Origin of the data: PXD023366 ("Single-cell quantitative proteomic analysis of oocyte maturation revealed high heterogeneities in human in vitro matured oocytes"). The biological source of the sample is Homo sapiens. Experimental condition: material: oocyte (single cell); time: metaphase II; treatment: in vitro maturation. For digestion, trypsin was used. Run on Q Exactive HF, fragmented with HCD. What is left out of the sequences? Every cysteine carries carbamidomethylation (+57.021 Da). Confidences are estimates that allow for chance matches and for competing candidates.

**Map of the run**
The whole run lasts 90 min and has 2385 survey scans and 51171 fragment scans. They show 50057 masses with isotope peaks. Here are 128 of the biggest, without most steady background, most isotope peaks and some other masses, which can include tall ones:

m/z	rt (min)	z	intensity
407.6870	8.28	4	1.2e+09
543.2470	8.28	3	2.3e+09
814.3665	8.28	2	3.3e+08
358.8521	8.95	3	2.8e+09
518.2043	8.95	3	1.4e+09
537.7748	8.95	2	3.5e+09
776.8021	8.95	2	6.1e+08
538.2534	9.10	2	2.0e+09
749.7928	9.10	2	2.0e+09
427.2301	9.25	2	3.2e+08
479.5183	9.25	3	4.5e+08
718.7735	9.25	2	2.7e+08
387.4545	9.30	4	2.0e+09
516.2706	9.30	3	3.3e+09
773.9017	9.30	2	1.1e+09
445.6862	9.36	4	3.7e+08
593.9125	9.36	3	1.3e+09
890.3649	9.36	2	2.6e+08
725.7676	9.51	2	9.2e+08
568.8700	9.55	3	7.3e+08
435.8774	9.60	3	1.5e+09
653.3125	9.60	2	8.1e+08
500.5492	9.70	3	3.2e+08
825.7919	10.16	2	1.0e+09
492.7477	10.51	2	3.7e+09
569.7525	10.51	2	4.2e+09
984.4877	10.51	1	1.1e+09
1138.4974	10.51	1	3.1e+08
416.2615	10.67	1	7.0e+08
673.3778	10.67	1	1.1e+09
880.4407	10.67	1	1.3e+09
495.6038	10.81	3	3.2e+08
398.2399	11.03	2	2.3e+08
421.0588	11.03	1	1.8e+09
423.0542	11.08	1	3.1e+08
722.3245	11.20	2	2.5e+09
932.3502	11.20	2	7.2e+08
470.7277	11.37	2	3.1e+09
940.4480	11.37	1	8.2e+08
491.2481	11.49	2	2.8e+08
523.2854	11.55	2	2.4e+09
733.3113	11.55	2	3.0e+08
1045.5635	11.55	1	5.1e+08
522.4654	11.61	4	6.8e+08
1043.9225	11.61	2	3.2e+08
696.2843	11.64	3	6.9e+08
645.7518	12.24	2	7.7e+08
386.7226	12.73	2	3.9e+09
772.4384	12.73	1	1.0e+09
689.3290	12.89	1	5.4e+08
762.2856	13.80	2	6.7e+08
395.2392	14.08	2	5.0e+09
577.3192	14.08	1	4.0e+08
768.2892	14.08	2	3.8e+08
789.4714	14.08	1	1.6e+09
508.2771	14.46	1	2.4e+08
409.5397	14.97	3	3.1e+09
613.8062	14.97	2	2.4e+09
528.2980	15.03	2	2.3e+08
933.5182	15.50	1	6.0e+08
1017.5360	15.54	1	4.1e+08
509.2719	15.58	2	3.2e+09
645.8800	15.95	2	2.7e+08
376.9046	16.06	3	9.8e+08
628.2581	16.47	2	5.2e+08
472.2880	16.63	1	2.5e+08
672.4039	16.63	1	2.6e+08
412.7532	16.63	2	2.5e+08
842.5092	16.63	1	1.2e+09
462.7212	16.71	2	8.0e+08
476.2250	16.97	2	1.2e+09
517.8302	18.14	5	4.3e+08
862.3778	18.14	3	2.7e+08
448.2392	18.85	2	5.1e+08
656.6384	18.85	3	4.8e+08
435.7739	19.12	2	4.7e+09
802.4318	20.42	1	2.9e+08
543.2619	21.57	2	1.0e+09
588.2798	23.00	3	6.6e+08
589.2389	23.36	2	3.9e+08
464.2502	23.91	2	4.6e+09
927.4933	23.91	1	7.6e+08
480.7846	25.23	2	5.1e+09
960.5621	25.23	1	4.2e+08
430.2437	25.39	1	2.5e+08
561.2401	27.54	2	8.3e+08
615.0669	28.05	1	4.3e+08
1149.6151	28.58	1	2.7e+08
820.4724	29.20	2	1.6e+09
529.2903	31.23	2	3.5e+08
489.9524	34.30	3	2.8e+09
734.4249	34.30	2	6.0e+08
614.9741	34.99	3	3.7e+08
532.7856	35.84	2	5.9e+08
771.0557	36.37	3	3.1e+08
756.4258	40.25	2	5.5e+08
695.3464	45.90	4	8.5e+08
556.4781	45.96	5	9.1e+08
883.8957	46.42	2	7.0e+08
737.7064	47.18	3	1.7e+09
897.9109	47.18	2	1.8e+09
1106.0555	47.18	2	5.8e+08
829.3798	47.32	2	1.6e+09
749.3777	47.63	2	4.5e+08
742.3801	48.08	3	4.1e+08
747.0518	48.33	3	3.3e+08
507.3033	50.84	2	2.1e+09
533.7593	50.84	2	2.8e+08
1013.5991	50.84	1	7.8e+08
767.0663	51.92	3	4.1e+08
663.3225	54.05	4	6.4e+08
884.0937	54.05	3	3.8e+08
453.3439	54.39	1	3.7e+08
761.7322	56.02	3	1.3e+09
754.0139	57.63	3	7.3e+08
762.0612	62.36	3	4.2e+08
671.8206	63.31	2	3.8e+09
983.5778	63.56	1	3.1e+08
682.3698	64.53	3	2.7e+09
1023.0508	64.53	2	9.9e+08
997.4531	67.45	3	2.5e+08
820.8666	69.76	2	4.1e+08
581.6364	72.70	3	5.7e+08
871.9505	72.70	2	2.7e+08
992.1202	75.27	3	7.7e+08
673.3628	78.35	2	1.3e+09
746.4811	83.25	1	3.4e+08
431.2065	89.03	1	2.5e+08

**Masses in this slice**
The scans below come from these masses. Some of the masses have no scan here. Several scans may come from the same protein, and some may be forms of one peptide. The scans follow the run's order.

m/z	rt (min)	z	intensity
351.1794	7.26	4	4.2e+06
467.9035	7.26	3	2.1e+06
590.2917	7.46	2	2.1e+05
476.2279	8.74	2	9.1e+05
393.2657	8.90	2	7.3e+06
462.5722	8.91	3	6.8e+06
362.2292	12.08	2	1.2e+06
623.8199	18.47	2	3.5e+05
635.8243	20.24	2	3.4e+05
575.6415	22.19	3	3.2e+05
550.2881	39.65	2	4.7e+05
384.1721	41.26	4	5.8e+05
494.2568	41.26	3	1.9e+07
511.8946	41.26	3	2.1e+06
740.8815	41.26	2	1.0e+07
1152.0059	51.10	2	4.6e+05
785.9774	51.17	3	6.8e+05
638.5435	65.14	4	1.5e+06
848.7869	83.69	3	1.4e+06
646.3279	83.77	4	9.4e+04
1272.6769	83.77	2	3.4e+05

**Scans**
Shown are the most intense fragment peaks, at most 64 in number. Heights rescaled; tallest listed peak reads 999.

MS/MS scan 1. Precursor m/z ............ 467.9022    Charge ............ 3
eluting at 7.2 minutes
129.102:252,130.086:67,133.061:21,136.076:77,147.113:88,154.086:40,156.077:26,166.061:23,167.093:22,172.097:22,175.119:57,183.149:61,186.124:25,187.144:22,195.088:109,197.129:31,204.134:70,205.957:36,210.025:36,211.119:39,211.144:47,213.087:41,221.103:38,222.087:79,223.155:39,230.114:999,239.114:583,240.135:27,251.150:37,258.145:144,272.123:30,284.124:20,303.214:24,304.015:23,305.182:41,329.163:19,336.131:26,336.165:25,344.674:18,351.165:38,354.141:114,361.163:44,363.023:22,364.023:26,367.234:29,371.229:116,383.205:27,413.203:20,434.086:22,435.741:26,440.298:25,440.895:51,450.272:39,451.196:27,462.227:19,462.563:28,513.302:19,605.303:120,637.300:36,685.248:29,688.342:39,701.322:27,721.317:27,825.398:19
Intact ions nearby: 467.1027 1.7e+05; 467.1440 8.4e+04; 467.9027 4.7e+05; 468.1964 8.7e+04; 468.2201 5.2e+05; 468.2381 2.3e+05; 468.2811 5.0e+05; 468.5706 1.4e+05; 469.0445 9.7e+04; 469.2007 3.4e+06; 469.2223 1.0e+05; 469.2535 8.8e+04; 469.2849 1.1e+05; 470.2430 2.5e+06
Fragment assignments: y1-H2O = 129.10 | y1-NH3 = 130.09 | immonium Y = 136.08 | y1 = 147.11 | b2 = 186.12 | y2 = 204.13 | b3-NH3 = 284.12 | y3 = 305.18 | prec-NH3 3+ = 462.23 | prec-NH3 3+ M+1 = 462.56 | b5 = 513.30 | y5 = 605.30 | y11 2+ = 637.30 | y6-CH4SO = 688.34 | y7-CH4SO = 825.40
Putative peptide: KGDVLHM[Oxidation]HYTGK
Probability correct: 90%
Source protein: Peptidyl-prolyl cis-trans isomerase FKBP2 (FKBP2, P26885)

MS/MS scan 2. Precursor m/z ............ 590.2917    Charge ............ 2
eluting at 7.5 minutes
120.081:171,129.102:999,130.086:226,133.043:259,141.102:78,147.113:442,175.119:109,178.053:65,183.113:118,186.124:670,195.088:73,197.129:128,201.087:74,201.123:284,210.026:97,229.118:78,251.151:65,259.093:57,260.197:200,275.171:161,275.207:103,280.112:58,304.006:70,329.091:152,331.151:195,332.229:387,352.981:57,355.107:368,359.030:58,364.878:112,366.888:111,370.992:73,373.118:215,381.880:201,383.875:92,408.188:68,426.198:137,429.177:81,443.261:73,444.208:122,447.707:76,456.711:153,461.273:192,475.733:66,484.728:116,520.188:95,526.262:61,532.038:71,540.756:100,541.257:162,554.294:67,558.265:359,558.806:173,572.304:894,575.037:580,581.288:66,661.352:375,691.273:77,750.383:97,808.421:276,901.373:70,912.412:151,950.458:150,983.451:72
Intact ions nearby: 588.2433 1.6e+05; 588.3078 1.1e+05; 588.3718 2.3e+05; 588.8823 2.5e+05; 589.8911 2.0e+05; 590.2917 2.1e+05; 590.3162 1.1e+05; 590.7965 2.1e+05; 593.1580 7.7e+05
Fragment assignments: y1-H2O = 129.10 | y1-NH3 = 130.09 | immonium C(cam) = 133.04 | y1 = 147.11 | b2 = 197.13 | y6 2+ = 408.19 | y7 2+ = 456.71 | y9 2+ = 540.76 | prec-H2O 2+ = 581.29 | y7 = 912.41 | y8 = 983.45
Putative peptide: VPAPCHYAHK
Probability correct: 90%
Source protein: Piwi-like protein 3 (PIWIL3, Q7Z3Z3)

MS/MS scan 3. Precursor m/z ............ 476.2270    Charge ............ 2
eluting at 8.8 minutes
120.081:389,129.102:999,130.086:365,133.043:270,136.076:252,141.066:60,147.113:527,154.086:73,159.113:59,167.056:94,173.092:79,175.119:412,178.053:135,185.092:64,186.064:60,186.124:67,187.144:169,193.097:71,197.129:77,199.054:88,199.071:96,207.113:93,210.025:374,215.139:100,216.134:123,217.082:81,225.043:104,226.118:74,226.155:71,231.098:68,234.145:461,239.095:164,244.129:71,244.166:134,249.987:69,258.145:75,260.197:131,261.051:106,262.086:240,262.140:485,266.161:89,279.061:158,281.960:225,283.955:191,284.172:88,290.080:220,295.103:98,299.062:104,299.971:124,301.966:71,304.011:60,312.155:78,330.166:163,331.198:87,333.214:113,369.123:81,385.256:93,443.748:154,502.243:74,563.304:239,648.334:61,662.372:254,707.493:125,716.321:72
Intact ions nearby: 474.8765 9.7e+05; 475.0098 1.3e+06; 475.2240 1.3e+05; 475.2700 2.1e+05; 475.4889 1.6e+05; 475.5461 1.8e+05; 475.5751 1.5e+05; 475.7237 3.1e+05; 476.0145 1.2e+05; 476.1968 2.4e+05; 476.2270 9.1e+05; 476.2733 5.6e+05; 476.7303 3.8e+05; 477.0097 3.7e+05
Fragment assignments: y1-H2O = 129.10 | y1-NH3 = 130.09 | a1 = 133.04 | y1 = 147.11 | y2-H2O = 216.13 | y2 = 234.15 | a2 = 262.09 | b2 = 290.08 | internal EVT-H2O = 312.16 | internal EVT = 330.17 | y3 = 333.21 | y5 = 563.30 | y6 = 662.37
Putative peptide: CEVTEVSK
Probability correct: 99%
Source protein: Activator of 90 kDa heat shock protein ATPase homolog 1 (AHSA1, O95433)

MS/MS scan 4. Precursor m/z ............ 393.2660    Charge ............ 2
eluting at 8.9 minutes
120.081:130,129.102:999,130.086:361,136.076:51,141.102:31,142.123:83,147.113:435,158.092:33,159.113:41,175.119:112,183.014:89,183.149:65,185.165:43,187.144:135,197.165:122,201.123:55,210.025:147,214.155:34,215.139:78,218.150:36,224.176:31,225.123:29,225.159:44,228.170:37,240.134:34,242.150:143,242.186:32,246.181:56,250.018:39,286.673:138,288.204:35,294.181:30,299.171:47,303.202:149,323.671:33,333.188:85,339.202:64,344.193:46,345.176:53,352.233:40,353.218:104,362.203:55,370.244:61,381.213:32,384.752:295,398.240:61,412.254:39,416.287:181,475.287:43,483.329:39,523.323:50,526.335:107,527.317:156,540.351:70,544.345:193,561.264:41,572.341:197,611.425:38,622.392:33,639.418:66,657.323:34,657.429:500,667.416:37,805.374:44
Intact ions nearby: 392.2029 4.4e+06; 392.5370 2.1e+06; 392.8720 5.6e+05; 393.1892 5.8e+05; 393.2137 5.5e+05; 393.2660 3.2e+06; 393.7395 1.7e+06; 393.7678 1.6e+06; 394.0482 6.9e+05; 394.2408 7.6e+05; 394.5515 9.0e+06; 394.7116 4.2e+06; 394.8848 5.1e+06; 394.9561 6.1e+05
Fragment assignments: y1-H2O = 129.10 | y1-NH3 = 130.09 | y1 = 147.11 | internal LQ-CO = 214.16 | b2-H2O = 224.18 | b2-NH3 = 225.16 | y2-H2O = 228.17 | internal LQ = 242.15 | b2 = 242.19 | y2 = 246.18 | internal QIG = 299.17 | y3 = 303.20 | b3-H2O = 352.23 | b3-NH3 = 353.22 | b3 = 370.24 | prec-NH3 2+ = 384.75 | internal QIGV = 398.24 | internal LQIG = 412.25 | y4 = 416.29 | b4 = 483.33 | b5-NH3 = 523.32 | y5-NH3 = 527.32 | b5 = 540.35 | y5 = 544.35 | a6 = 611.43 | b6-NH3 = 622.39 | b6 = 639.42 | y6 = 657.43
Putative peptide: KLQIGVK
Probability correct: 99%
Source protein: Peptidyl-prolyl cis-trans isomerase FKBP2 (FKBP2, P26885)

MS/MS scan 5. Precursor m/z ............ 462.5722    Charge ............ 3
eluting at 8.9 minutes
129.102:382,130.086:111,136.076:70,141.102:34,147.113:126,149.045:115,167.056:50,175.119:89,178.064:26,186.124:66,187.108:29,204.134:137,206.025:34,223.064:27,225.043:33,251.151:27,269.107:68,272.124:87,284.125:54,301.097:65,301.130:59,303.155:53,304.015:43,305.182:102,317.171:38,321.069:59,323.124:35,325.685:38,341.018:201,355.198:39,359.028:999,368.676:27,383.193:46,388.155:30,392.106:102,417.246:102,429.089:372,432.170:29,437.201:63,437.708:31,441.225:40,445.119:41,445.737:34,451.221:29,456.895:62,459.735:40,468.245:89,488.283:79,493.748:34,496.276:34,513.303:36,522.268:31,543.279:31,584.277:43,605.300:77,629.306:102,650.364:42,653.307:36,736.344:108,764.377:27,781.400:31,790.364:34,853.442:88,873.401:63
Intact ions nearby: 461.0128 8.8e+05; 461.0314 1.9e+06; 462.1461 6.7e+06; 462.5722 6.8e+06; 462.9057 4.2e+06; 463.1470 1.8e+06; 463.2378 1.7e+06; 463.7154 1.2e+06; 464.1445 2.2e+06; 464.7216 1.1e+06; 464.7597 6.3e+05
Compared with scan 1, the neutral mass is about 15.99 Da lighter. Shared peaks include scan 1's b2, b5, y1, y2, y3 and y5. Moved by the same mass, divided by the ion's charge: that scan's y11 2+ to 629.31.
Fragment assignments: y1-H2O = 129.10 | y1-NH3 = 130.09 | immonium Y = 136.08 | y1 = 147.11 | b2 = 186.12 | y2-NH3 = 187.11 | y2 = 204.13 | internal GDV = 272.12 | b3-NH3 = 284.13 | y5 2+ = 303.16 | y3 = 305.18 | b6-NH3 2+ = 317.17 | b6 2+ = 325.69 | y6 2+ = 368.68 | b4-NH3 = 383.19 | internal MHY = 432.17 | y7 2+ = 437.20 | y4-NH3 = 451.22 | prec-NH3 3+ = 456.90 | b8 2+ = 459.74 | y4 = 468.25 | y8 2+ = 493.75 | b5-NH3 = 496.28 | b5 = 513.30 | y9 2+ = 543.28 | y5 = 605.30 | y11 2+ = 629.31 | b6 = 650.36 | y6 = 736.34 | b7-NH3 = 764.38 | b7 = 781.40 | y7 = 873.40
Putative peptide: KGDVLHMHYTGK
Probability correct: 99%
Source protein: Peptidyl-prolyl cis-trans isomerase FKBP2 (FKBP2, P26885)

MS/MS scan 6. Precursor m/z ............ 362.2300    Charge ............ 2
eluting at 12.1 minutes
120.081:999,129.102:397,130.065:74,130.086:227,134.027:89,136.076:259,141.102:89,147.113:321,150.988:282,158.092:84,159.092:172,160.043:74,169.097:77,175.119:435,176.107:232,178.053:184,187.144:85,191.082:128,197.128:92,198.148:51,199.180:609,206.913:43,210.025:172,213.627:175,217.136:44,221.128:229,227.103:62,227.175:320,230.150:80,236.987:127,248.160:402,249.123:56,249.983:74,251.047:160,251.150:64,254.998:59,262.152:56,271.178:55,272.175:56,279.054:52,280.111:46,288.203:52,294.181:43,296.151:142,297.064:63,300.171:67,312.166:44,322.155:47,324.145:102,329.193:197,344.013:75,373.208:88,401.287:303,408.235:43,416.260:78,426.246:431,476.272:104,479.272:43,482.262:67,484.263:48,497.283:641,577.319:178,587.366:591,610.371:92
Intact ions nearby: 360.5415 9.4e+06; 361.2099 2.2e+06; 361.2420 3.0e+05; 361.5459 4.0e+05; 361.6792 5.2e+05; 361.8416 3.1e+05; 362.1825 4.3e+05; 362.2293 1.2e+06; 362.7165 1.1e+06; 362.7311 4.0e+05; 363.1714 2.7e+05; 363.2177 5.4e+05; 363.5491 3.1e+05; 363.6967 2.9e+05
Fragment assignments: y1-NH3 = 158.09 | y1 = 175.12 | a2 = 199.18 | y4 2+ = 213.63 | b2 = 227.18 | y3-NH3 = 312.17 | y3 = 329.19 | y4-H2O = 408.24 | y4 = 426.25 | y5 = 497.28 | y6 = 610.37
Putative peptide: LLAPPGR
Probability correct: 98%
Source protein: Lysophosphatidylcholine acyltransferase 1 (LPCAT1, Q8NF37) (or a close relative)

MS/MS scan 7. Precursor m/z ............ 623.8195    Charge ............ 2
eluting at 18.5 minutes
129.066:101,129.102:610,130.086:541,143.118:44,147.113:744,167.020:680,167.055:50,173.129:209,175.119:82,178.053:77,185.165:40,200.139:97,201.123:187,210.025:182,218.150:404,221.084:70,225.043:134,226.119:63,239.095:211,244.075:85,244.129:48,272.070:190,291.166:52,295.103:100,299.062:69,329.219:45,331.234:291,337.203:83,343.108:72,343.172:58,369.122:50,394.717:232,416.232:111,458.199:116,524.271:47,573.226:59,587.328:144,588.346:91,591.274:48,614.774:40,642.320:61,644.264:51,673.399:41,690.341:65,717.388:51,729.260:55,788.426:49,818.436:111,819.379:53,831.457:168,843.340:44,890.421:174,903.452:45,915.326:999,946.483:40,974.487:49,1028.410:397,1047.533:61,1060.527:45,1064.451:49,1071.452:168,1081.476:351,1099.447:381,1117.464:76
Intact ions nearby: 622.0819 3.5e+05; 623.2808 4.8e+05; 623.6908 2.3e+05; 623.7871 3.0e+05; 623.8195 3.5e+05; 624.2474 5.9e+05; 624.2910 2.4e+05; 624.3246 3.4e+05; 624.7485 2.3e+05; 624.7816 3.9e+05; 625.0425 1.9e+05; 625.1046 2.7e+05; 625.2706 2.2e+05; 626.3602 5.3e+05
Fragment assignments: y1 = 175.12 | b3-H2O = 226.12 | b3 = 244.13 | y5 = 591.27 | y6 = 690.34 | y7 = 819.38 | y8 = 890.42 | y10 = 1060.53
Putative peptide: VSGIAEVEETGR
Probability correct: 90%
Source protein: Protein-glutamine gamma-glutamyltransferase Z (TGM7, Q96PF1)

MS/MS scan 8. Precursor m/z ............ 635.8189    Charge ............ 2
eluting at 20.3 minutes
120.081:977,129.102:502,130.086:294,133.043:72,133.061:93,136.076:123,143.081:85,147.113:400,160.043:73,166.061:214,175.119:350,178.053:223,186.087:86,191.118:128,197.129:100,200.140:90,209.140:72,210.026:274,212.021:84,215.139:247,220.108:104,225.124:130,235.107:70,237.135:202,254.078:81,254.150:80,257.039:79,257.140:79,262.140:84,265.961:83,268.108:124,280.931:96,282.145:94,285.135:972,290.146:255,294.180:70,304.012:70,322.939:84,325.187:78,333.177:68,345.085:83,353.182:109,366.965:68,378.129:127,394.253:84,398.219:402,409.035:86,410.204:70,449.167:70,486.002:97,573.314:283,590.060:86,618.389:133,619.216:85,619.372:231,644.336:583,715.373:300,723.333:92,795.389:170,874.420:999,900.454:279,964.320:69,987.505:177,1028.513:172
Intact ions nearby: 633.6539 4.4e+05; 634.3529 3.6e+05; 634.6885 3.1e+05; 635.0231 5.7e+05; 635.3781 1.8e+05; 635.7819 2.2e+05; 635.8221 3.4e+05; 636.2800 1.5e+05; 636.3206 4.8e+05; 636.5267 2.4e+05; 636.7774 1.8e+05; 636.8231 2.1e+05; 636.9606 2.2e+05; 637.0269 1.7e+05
Fragment assignments: y1 = 175.12 | internal GAG = 186.09 | a2 = 215.14 | b2-H2O = 225.12 | b3-H2O = 282.15 | y2 = 290.15 | b4-H2O = 353.18 | b5-H2O = 410.20 | y6 = 644.34 | y7 = 715.37 | y9 = 900.45 | y11 = 1028.51
Putative peptide: ELGAGQAPSLGDR
Probability correct: 90%
Source protein: Cytochrome P450 2S1 (CYP2S1, Q96SQ9)

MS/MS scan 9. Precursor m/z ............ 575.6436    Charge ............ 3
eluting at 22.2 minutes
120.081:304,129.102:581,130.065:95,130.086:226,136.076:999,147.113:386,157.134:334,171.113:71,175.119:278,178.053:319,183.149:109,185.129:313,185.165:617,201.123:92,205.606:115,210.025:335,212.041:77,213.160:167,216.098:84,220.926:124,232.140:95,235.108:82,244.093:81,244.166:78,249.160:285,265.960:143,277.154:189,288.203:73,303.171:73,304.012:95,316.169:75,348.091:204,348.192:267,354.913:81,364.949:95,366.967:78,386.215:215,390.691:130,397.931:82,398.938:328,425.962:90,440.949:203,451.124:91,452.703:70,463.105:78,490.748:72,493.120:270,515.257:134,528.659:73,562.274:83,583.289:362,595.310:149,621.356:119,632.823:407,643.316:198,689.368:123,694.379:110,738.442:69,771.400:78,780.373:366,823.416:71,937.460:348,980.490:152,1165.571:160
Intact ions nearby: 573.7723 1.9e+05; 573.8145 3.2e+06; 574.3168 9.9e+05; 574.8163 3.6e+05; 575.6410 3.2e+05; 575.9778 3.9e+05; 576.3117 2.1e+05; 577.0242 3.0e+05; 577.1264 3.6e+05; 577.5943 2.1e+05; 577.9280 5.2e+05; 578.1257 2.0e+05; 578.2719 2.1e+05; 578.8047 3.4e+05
Fragment assignments: immonium Y = 136.08 | a2 = 157.13 | y1 = 175.12 | b2 = 185.13 | b3 = 348.19 | y3 = 386.22 | y6 2+ = 390.69 | y8 2+ = 490.75 | y4 = 515.26 | y10 2+ = 583.29 | y11 2+ = 632.82 | y5 = 643.32 | y12 2+ = 689.37 | y6 = 780.37 | y8 = 980.49 | y10 = 1165.57
Putative peptide: LAYLVGQSIHQEPNR
Probability correct: 99%
Source protein: Piwi-like protein 3 (PIWIL3, Q7Z3Z3)

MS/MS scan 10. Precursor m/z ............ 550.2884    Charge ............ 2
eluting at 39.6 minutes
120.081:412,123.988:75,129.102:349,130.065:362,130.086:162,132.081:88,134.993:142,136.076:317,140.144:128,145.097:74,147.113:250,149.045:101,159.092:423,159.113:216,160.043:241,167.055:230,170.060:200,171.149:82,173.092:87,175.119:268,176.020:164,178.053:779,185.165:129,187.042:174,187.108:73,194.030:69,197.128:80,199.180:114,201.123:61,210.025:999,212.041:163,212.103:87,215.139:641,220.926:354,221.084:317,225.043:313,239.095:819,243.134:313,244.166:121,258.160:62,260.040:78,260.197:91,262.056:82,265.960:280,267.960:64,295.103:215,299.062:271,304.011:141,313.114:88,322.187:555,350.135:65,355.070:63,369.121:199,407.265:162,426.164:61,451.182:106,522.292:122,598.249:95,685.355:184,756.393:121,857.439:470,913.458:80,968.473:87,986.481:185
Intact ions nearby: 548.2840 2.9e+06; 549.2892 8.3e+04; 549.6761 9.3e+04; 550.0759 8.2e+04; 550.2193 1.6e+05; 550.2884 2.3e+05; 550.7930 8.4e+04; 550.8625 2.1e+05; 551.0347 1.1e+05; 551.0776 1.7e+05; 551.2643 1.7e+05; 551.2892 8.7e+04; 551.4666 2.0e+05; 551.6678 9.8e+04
Fragment assignments: immonium F = 120.08 | y1-H2O = 129.10 | y1-NH3 = 130.09 | immonium Y = 136.08 | y1 = 147.11 | a2 = 215.14 | b2 = 243.13 | y2 = 260.20 | internal AYD = 350.14 | y3 = 407.27 | internal YDF = 426.16 | internal TAYD = 451.18 | y4 = 522.29 | y5 = 685.36 | y6 = 756.39 | y7 = 857.44 | y8-H2O = 968.47 | y8 = 986.48
Putative peptide: IETAYDFIK
Probability correct: 99%
Source protein: Piwi-like protein 3 (PIWIL3, Q7Z3Z3)

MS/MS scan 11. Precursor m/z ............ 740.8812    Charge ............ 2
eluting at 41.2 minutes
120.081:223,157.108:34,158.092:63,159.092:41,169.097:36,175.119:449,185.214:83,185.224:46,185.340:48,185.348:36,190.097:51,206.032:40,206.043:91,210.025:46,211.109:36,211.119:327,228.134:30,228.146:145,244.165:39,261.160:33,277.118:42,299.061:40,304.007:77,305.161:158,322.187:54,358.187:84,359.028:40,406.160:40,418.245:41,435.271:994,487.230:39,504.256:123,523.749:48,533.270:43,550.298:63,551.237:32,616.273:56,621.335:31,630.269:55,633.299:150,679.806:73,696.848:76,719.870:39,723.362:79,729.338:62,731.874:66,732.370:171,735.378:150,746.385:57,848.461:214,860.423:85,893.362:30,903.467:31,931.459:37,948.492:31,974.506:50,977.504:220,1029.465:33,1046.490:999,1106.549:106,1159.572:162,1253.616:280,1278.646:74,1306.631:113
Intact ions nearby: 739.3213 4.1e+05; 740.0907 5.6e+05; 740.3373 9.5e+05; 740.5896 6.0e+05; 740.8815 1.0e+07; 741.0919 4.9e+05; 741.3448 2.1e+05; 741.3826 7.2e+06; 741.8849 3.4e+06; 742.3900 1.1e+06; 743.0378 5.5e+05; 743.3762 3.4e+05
Fragment assignments: immonium F = 120.08 | y1-H2O = 157.11 | y1-NH3 = 158.09 | y1 = 175.12 | b2-NH3 = 211.12 | internal LN = 228.13 | b2 = 228.15 | internal LF = 261.16 | internal FE = 277.12 | y2-NH3 = 305.16 | y2 = 322.19 | b3-NH3 = 358.19 | internal FEE = 406.16 | y3-NH3 = 418.25 | y3 = 435.27 | b4-NH3 = 487.23 | b4 = 504.26 | b9 2+ = 523.75 | y4-NH3 = 533.27 | y4 = 550.30 | b5-NH3 = 616.27 | y5 = 621.34 | b5 = 633.30 | y11-NH3 2+ = 696.85 | prec-H2O 2+ = 731.87 | prec-NH3 2+ = 732.37 | y6 = 735.38 | b6 = 746.39 | y7 = 848.46 | b7 = 860.42 | a8 = 903.47 | b8 = 931.46 | y8 = 977.50 | b9-NH3 = 1029.47 | b9 = 1046.49 | y9 = 1106.55 | b10 = 1159.57 | y10 = 1253.62 | a11 = 1278.65 | b11 = 1306.63
Putative peptide: ARFEELNADLFR
Probability correct: 99%
Source protein: Heat shock cognate 71 kDa protein (HSPA8, P11142) (or a close relative)

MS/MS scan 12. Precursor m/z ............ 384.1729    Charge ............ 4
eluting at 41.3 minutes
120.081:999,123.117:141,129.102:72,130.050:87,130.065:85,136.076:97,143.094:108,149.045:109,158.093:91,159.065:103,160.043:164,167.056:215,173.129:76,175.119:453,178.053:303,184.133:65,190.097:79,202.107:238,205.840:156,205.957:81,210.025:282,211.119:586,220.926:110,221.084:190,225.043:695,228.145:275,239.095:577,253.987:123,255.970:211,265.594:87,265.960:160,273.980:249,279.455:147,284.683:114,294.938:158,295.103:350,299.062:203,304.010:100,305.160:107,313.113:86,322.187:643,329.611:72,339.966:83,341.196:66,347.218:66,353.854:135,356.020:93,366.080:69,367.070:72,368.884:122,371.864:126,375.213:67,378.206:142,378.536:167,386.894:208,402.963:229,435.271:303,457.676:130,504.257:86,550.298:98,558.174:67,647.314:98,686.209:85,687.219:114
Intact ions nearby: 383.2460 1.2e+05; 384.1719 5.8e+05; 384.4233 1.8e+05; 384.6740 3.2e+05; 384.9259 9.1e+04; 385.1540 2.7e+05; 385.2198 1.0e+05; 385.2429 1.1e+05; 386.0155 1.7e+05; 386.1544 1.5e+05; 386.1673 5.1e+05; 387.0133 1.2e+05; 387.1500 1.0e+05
Against scan 11, this peptide measures about 52.91 Da heavier. Recurring here: scan 11's b2, b4, y1, y2, y3 and y4. Shifted by that mass: scan 11's b5 to 686.21.
Fragment assignments: immonium F = 120.08 | y1-NH3 = 158.09 | y1 = 175.12 | b2-NH3 = 211.12 | b2 = 228.15 | y2-NH3 = 305.16 | y2 = 322.19 | a3 = 347.22 | b3 = 375.21 | y3 = 435.27 | b4 = 504.26 | y4 = 550.30 | b5 = 686.21
Putative peptide: ARFEELNADLFR and an iron(III) ion in place of three protons (+52.911 Da), position not fixed by the fragments
Probability correct: 90%
Source protein: Heat shock cognate 71 kDa protein (HSPA8, P11142) (or a close relative)

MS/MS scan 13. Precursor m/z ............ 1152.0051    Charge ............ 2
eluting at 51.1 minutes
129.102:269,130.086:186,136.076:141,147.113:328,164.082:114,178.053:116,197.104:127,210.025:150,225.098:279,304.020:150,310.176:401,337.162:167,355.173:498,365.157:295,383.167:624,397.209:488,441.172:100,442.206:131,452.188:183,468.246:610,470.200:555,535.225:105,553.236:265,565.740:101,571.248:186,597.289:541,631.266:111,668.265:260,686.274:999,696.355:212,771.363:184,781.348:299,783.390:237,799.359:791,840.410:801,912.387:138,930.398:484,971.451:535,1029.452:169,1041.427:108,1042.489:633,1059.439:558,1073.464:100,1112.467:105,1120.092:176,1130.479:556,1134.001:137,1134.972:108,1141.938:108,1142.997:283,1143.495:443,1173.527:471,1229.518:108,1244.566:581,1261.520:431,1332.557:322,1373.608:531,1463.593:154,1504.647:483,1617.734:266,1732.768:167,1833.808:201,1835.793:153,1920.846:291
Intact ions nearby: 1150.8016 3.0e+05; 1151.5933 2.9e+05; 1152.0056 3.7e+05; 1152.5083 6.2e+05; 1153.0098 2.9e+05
Fragment assignments: y1-H2O = 129.10 | y1-NH3 = 130.09 | immonium Y = 136.08 | y1 = 147.11 | internal SH-CO = 197.10 | internal SH = 225.10 | y2 = 310.18 | a4 = 355.17 | b4-H2O = 365.16 | b4 = 383.17 | y3 = 397.21 | internal HSTD = 441.17 | a5 = 442.21 | b5-H2O = 452.19 | y4 = 468.25 | b5 = 470.20 | b6-H2O = 553.24 | b11 2+ = 565.74 | b6 = 571.25 | y5 = 597.29 | b12 2+ = 631.27 | b7-H2O = 668.27 | b7 = 686.27 | y6 = 696.36 | a8 = 771.36 | b8-H2O = 781.35 | y7 = 783.39 | b8 = 799.36 | y8 = 840.41 | b9-H2O = 912.39 | b9 = 930.40 | y9 = 971.45 | y19 2+ = 1029.45 | b10-H2O = 1041.43 | y10 = 1042.49 | b10 = 1059.44 | b11-H2O = 1112.47 | b11 = 1130.48 | prec-H2O 2+ = 1143.00 | prec-NH3 2+ = 1143.50 | y11 = 1173.53 | y12 = 1244.57 | b12 = 1261.52 | b13 = 1332.56 | y13 = 1373.61 | b14 = 1463.59 | y14 = 1504.65 | y15 = 1617.73 | y16 = 1732.77 | y17 = 1833.81 | y18 = 1920.85
Putative peptide: ASSHSTDLMEAMAMGSVEASYK
Probability correct: 99%
Source protein: Isoform M1 of Pyruvate kinase PKM (PKM, P14618-2)

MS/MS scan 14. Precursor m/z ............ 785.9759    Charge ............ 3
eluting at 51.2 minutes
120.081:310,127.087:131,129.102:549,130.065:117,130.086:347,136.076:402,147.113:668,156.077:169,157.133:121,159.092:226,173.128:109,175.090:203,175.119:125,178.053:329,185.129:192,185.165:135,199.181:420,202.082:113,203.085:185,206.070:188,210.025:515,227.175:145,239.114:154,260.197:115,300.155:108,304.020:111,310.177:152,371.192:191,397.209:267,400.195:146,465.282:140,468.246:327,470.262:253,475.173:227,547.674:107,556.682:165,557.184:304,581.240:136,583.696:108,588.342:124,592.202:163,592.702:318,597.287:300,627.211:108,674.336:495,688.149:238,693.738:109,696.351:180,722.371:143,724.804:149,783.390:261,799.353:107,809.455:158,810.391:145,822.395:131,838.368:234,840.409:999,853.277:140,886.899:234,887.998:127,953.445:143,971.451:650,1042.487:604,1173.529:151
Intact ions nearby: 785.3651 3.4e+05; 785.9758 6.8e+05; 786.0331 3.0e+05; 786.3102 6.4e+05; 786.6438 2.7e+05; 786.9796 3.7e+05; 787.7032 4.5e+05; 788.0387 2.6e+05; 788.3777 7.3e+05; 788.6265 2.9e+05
Against scan 13, the neutral mass is about 52.91 Da heavier. Shared peaks include that scan's y4, y5, y6, y7, y8, y9, y10 and y11. Moved by the same mass, divided by the ion's charge: that scan's b11 2+ to 592.20.
Fragment assignments: y1-H2O = 129.10 | y1-NH3 = 130.09 | immonium Y = 136.08 | y1 = 147.11 | internal AM-CO = 175.09 | internal AM = 203.09 | internal VEA = 300.16 | y2 = 310.18 | y3 = 397.21 | y4 = 468.25 | b10-H2O 2+ = 547.67 | b10 2+ = 556.68 | b11 2+ = 592.20 | y5 = 597.29 | y6 = 696.35 | y7 = 783.39 | b8 = 799.35 | y8-H2O = 822.40 | y8 = 840.41 | y9-H2O = 953.45 | y9 = 971.45 | y10 = 1042.49 | y11 = 1173.53
Putative peptide: ASSHSTDLMEAMAMGSVEASYK, carrying an iron(III) ion in place of three protons (+52.911 Da) at an undetermined site
Probability correct: 90%
Source protein: Isoform M1 of Pyruvate kinase PKM (PKM, P14618-2)

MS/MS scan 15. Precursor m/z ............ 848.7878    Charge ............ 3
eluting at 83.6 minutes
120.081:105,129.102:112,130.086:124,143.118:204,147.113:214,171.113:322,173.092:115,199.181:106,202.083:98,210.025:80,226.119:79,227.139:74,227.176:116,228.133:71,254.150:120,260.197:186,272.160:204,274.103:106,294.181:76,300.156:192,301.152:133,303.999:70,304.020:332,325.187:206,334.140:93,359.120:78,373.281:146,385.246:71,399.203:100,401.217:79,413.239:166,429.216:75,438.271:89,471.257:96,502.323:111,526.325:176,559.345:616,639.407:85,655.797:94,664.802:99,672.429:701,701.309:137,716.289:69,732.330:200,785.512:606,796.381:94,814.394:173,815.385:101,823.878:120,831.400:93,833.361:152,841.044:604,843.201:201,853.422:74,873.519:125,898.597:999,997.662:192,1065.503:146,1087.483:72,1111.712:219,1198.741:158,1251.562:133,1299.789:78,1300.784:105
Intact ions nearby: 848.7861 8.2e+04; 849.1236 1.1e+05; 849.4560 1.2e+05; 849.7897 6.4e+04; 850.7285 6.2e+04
Fragment assignments: y1-H2O = 129.10 | y1-NH3 = 130.09 | a2 = 143.12 | y1 = 147.11 | b2 = 171.11 | internal AT = 173.09 | internal LI-CO = 199.18 | internal SN = 202.08 | internal LI = 227.18 | b3-H2O = 254.15 | y2 = 260.20 | b3 = 272.16 | internal TGD = 274.10 | internal IGE = 300.16 | internal TAQ = 301.15 | b4-H2O = 325.19 | internal QDD = 359.12 | y3 = 373.28 | internal IIGE = 413.24 | b5 = 471.26 | y4 = 502.32 | y5 = 559.35 | y6 = 672.43 | b7 = 701.31 | y7 = 785.51 | b8-H2O = 796.38 | b8 = 814.39 | y8 = 898.60 | y9 = 997.66 | b11 = 1087.48 | y10 = 1111.71 | y11 = 1198.74 | y12 = 1299.79 | y12 M+1 = 1300.78
Putative peptide: VATAQDDITGDGTTSNVLIIGELLK
Probability correct: 99%
Source protein: T-complex protein 1 subunit zeta (CCT6A, P40227)

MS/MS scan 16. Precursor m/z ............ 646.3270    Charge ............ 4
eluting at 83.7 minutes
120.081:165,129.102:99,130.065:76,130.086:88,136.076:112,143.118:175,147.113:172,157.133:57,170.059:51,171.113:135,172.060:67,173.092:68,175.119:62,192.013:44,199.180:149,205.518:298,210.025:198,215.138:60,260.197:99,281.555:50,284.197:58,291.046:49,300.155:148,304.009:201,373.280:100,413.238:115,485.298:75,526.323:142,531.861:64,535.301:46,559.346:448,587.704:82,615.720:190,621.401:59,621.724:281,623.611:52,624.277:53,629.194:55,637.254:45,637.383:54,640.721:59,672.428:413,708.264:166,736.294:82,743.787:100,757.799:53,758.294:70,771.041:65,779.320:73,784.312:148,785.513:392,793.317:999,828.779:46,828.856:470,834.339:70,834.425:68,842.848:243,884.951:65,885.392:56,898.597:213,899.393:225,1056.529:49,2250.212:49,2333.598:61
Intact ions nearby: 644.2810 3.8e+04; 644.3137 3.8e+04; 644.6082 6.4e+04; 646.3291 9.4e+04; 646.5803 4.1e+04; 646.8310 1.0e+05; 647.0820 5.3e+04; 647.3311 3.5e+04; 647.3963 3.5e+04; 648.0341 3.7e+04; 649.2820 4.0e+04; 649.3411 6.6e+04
Fragment assignments: y1-H2O = 129.10 | y1-NH3 = 130.09 | a2 = 143.12 | y1 = 147.11 | b2 = 171.11 | y2 = 260.20 | internal IIG = 284.20 | internal IGE = 300.16 | y3 = 373.28 | internal IIGE = 413.24 | y4-NH3 = 485.30 | y5 = 559.35 | y6 = 672.43 | y7 = 785.51 | y16 2+ = 834.43 | y17 2+ = 884.95 | y8 = 898.60 | y20 2+ = 1056.53
Putative peptide: VATAQDDITGDGTTSNVLIIGELLK plus a calcium ion in place of two protons (+37.947 Da), site not determined
Probability correct: 40%
Runners-up: something else (60%)
Source protein: T-complex protein 1 subunit zeta (CCT6A, P40227), if the peptide is right

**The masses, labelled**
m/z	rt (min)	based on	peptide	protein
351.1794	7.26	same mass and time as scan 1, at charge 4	KGDVLHM[Oxidation]HYTGK	FKBP2
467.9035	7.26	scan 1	KGDVLHM[Oxidation]HYTGK	FKBP2
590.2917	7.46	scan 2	VPAPCHYAHK	PIWIL3
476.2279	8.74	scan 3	CEVTEVSK	AHSA1
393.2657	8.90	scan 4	KLQIGVK	FKBP2
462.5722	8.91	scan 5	KGDVLHMHYTGK	FKBP2
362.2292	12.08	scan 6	LLAPPGR	LPCAT1 (or a close relative)
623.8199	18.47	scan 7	VSGIAEVEETGR	TGM7
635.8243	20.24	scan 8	ELGAGQAPSLGDR	CYP2S1
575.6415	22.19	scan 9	LAYLVGQSIHQEPNR	PIWIL3
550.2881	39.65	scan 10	IETAYDFIK	PIWIL3
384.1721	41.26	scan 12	ARFEELNADLFR plus an iron(III) ion in place of three protons (+52.911 Da), site not determined	HSPA8 (or a close relative)
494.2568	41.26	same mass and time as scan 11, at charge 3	ARFEELNADLFR	HSPA8 (or a close relative)
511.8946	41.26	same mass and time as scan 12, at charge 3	ARFEELNADLFR plus an iron(III) ion in place of three protons (+52.911 Da), site not determined	HSPA8 (or a close relative)
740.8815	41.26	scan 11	ARFEELNADLFR	HSPA8 (or a close relative)
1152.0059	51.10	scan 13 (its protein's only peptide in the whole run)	ASSHSTDLMEAMAMGSVEASYK	PKM (rests on one peptide)
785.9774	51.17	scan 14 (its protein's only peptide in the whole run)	ASSHSTDLMEAMAMGSVEASYK with an iron(III) ion in place of three protons (+52.911 Da); the site is not settled	PKM (rests on one peptide)
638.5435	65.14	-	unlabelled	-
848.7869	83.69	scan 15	VATAQDDITGDGTTSNVLIIGELLK	CCT6A
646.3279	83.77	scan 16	VATAQDDITGDGTTSNVLIIGELLK + a calcium ion in place of two protons (+37.947 Da) (site open) (only a guess)	CCT6A, if the peptide is right
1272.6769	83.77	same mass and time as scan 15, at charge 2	VATAQDDITGDGTTSNVLIIGELLK	CCT6A

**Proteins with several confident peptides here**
- Scans 1, 4 and 5: 2 peptides of Peptidyl-prolyl cis-trans isomerase FKBP2 (FKBP2, P26885). These scans cover residues 30-36 and 48-59 of its 142 residues.
- Scans 2, 9 and 10: 3 peptides of Piwi-like protein 3 (PIWIL3, Q7Z3Z3). These scans cover residues 291-299 and 849-873 of its 882 residues.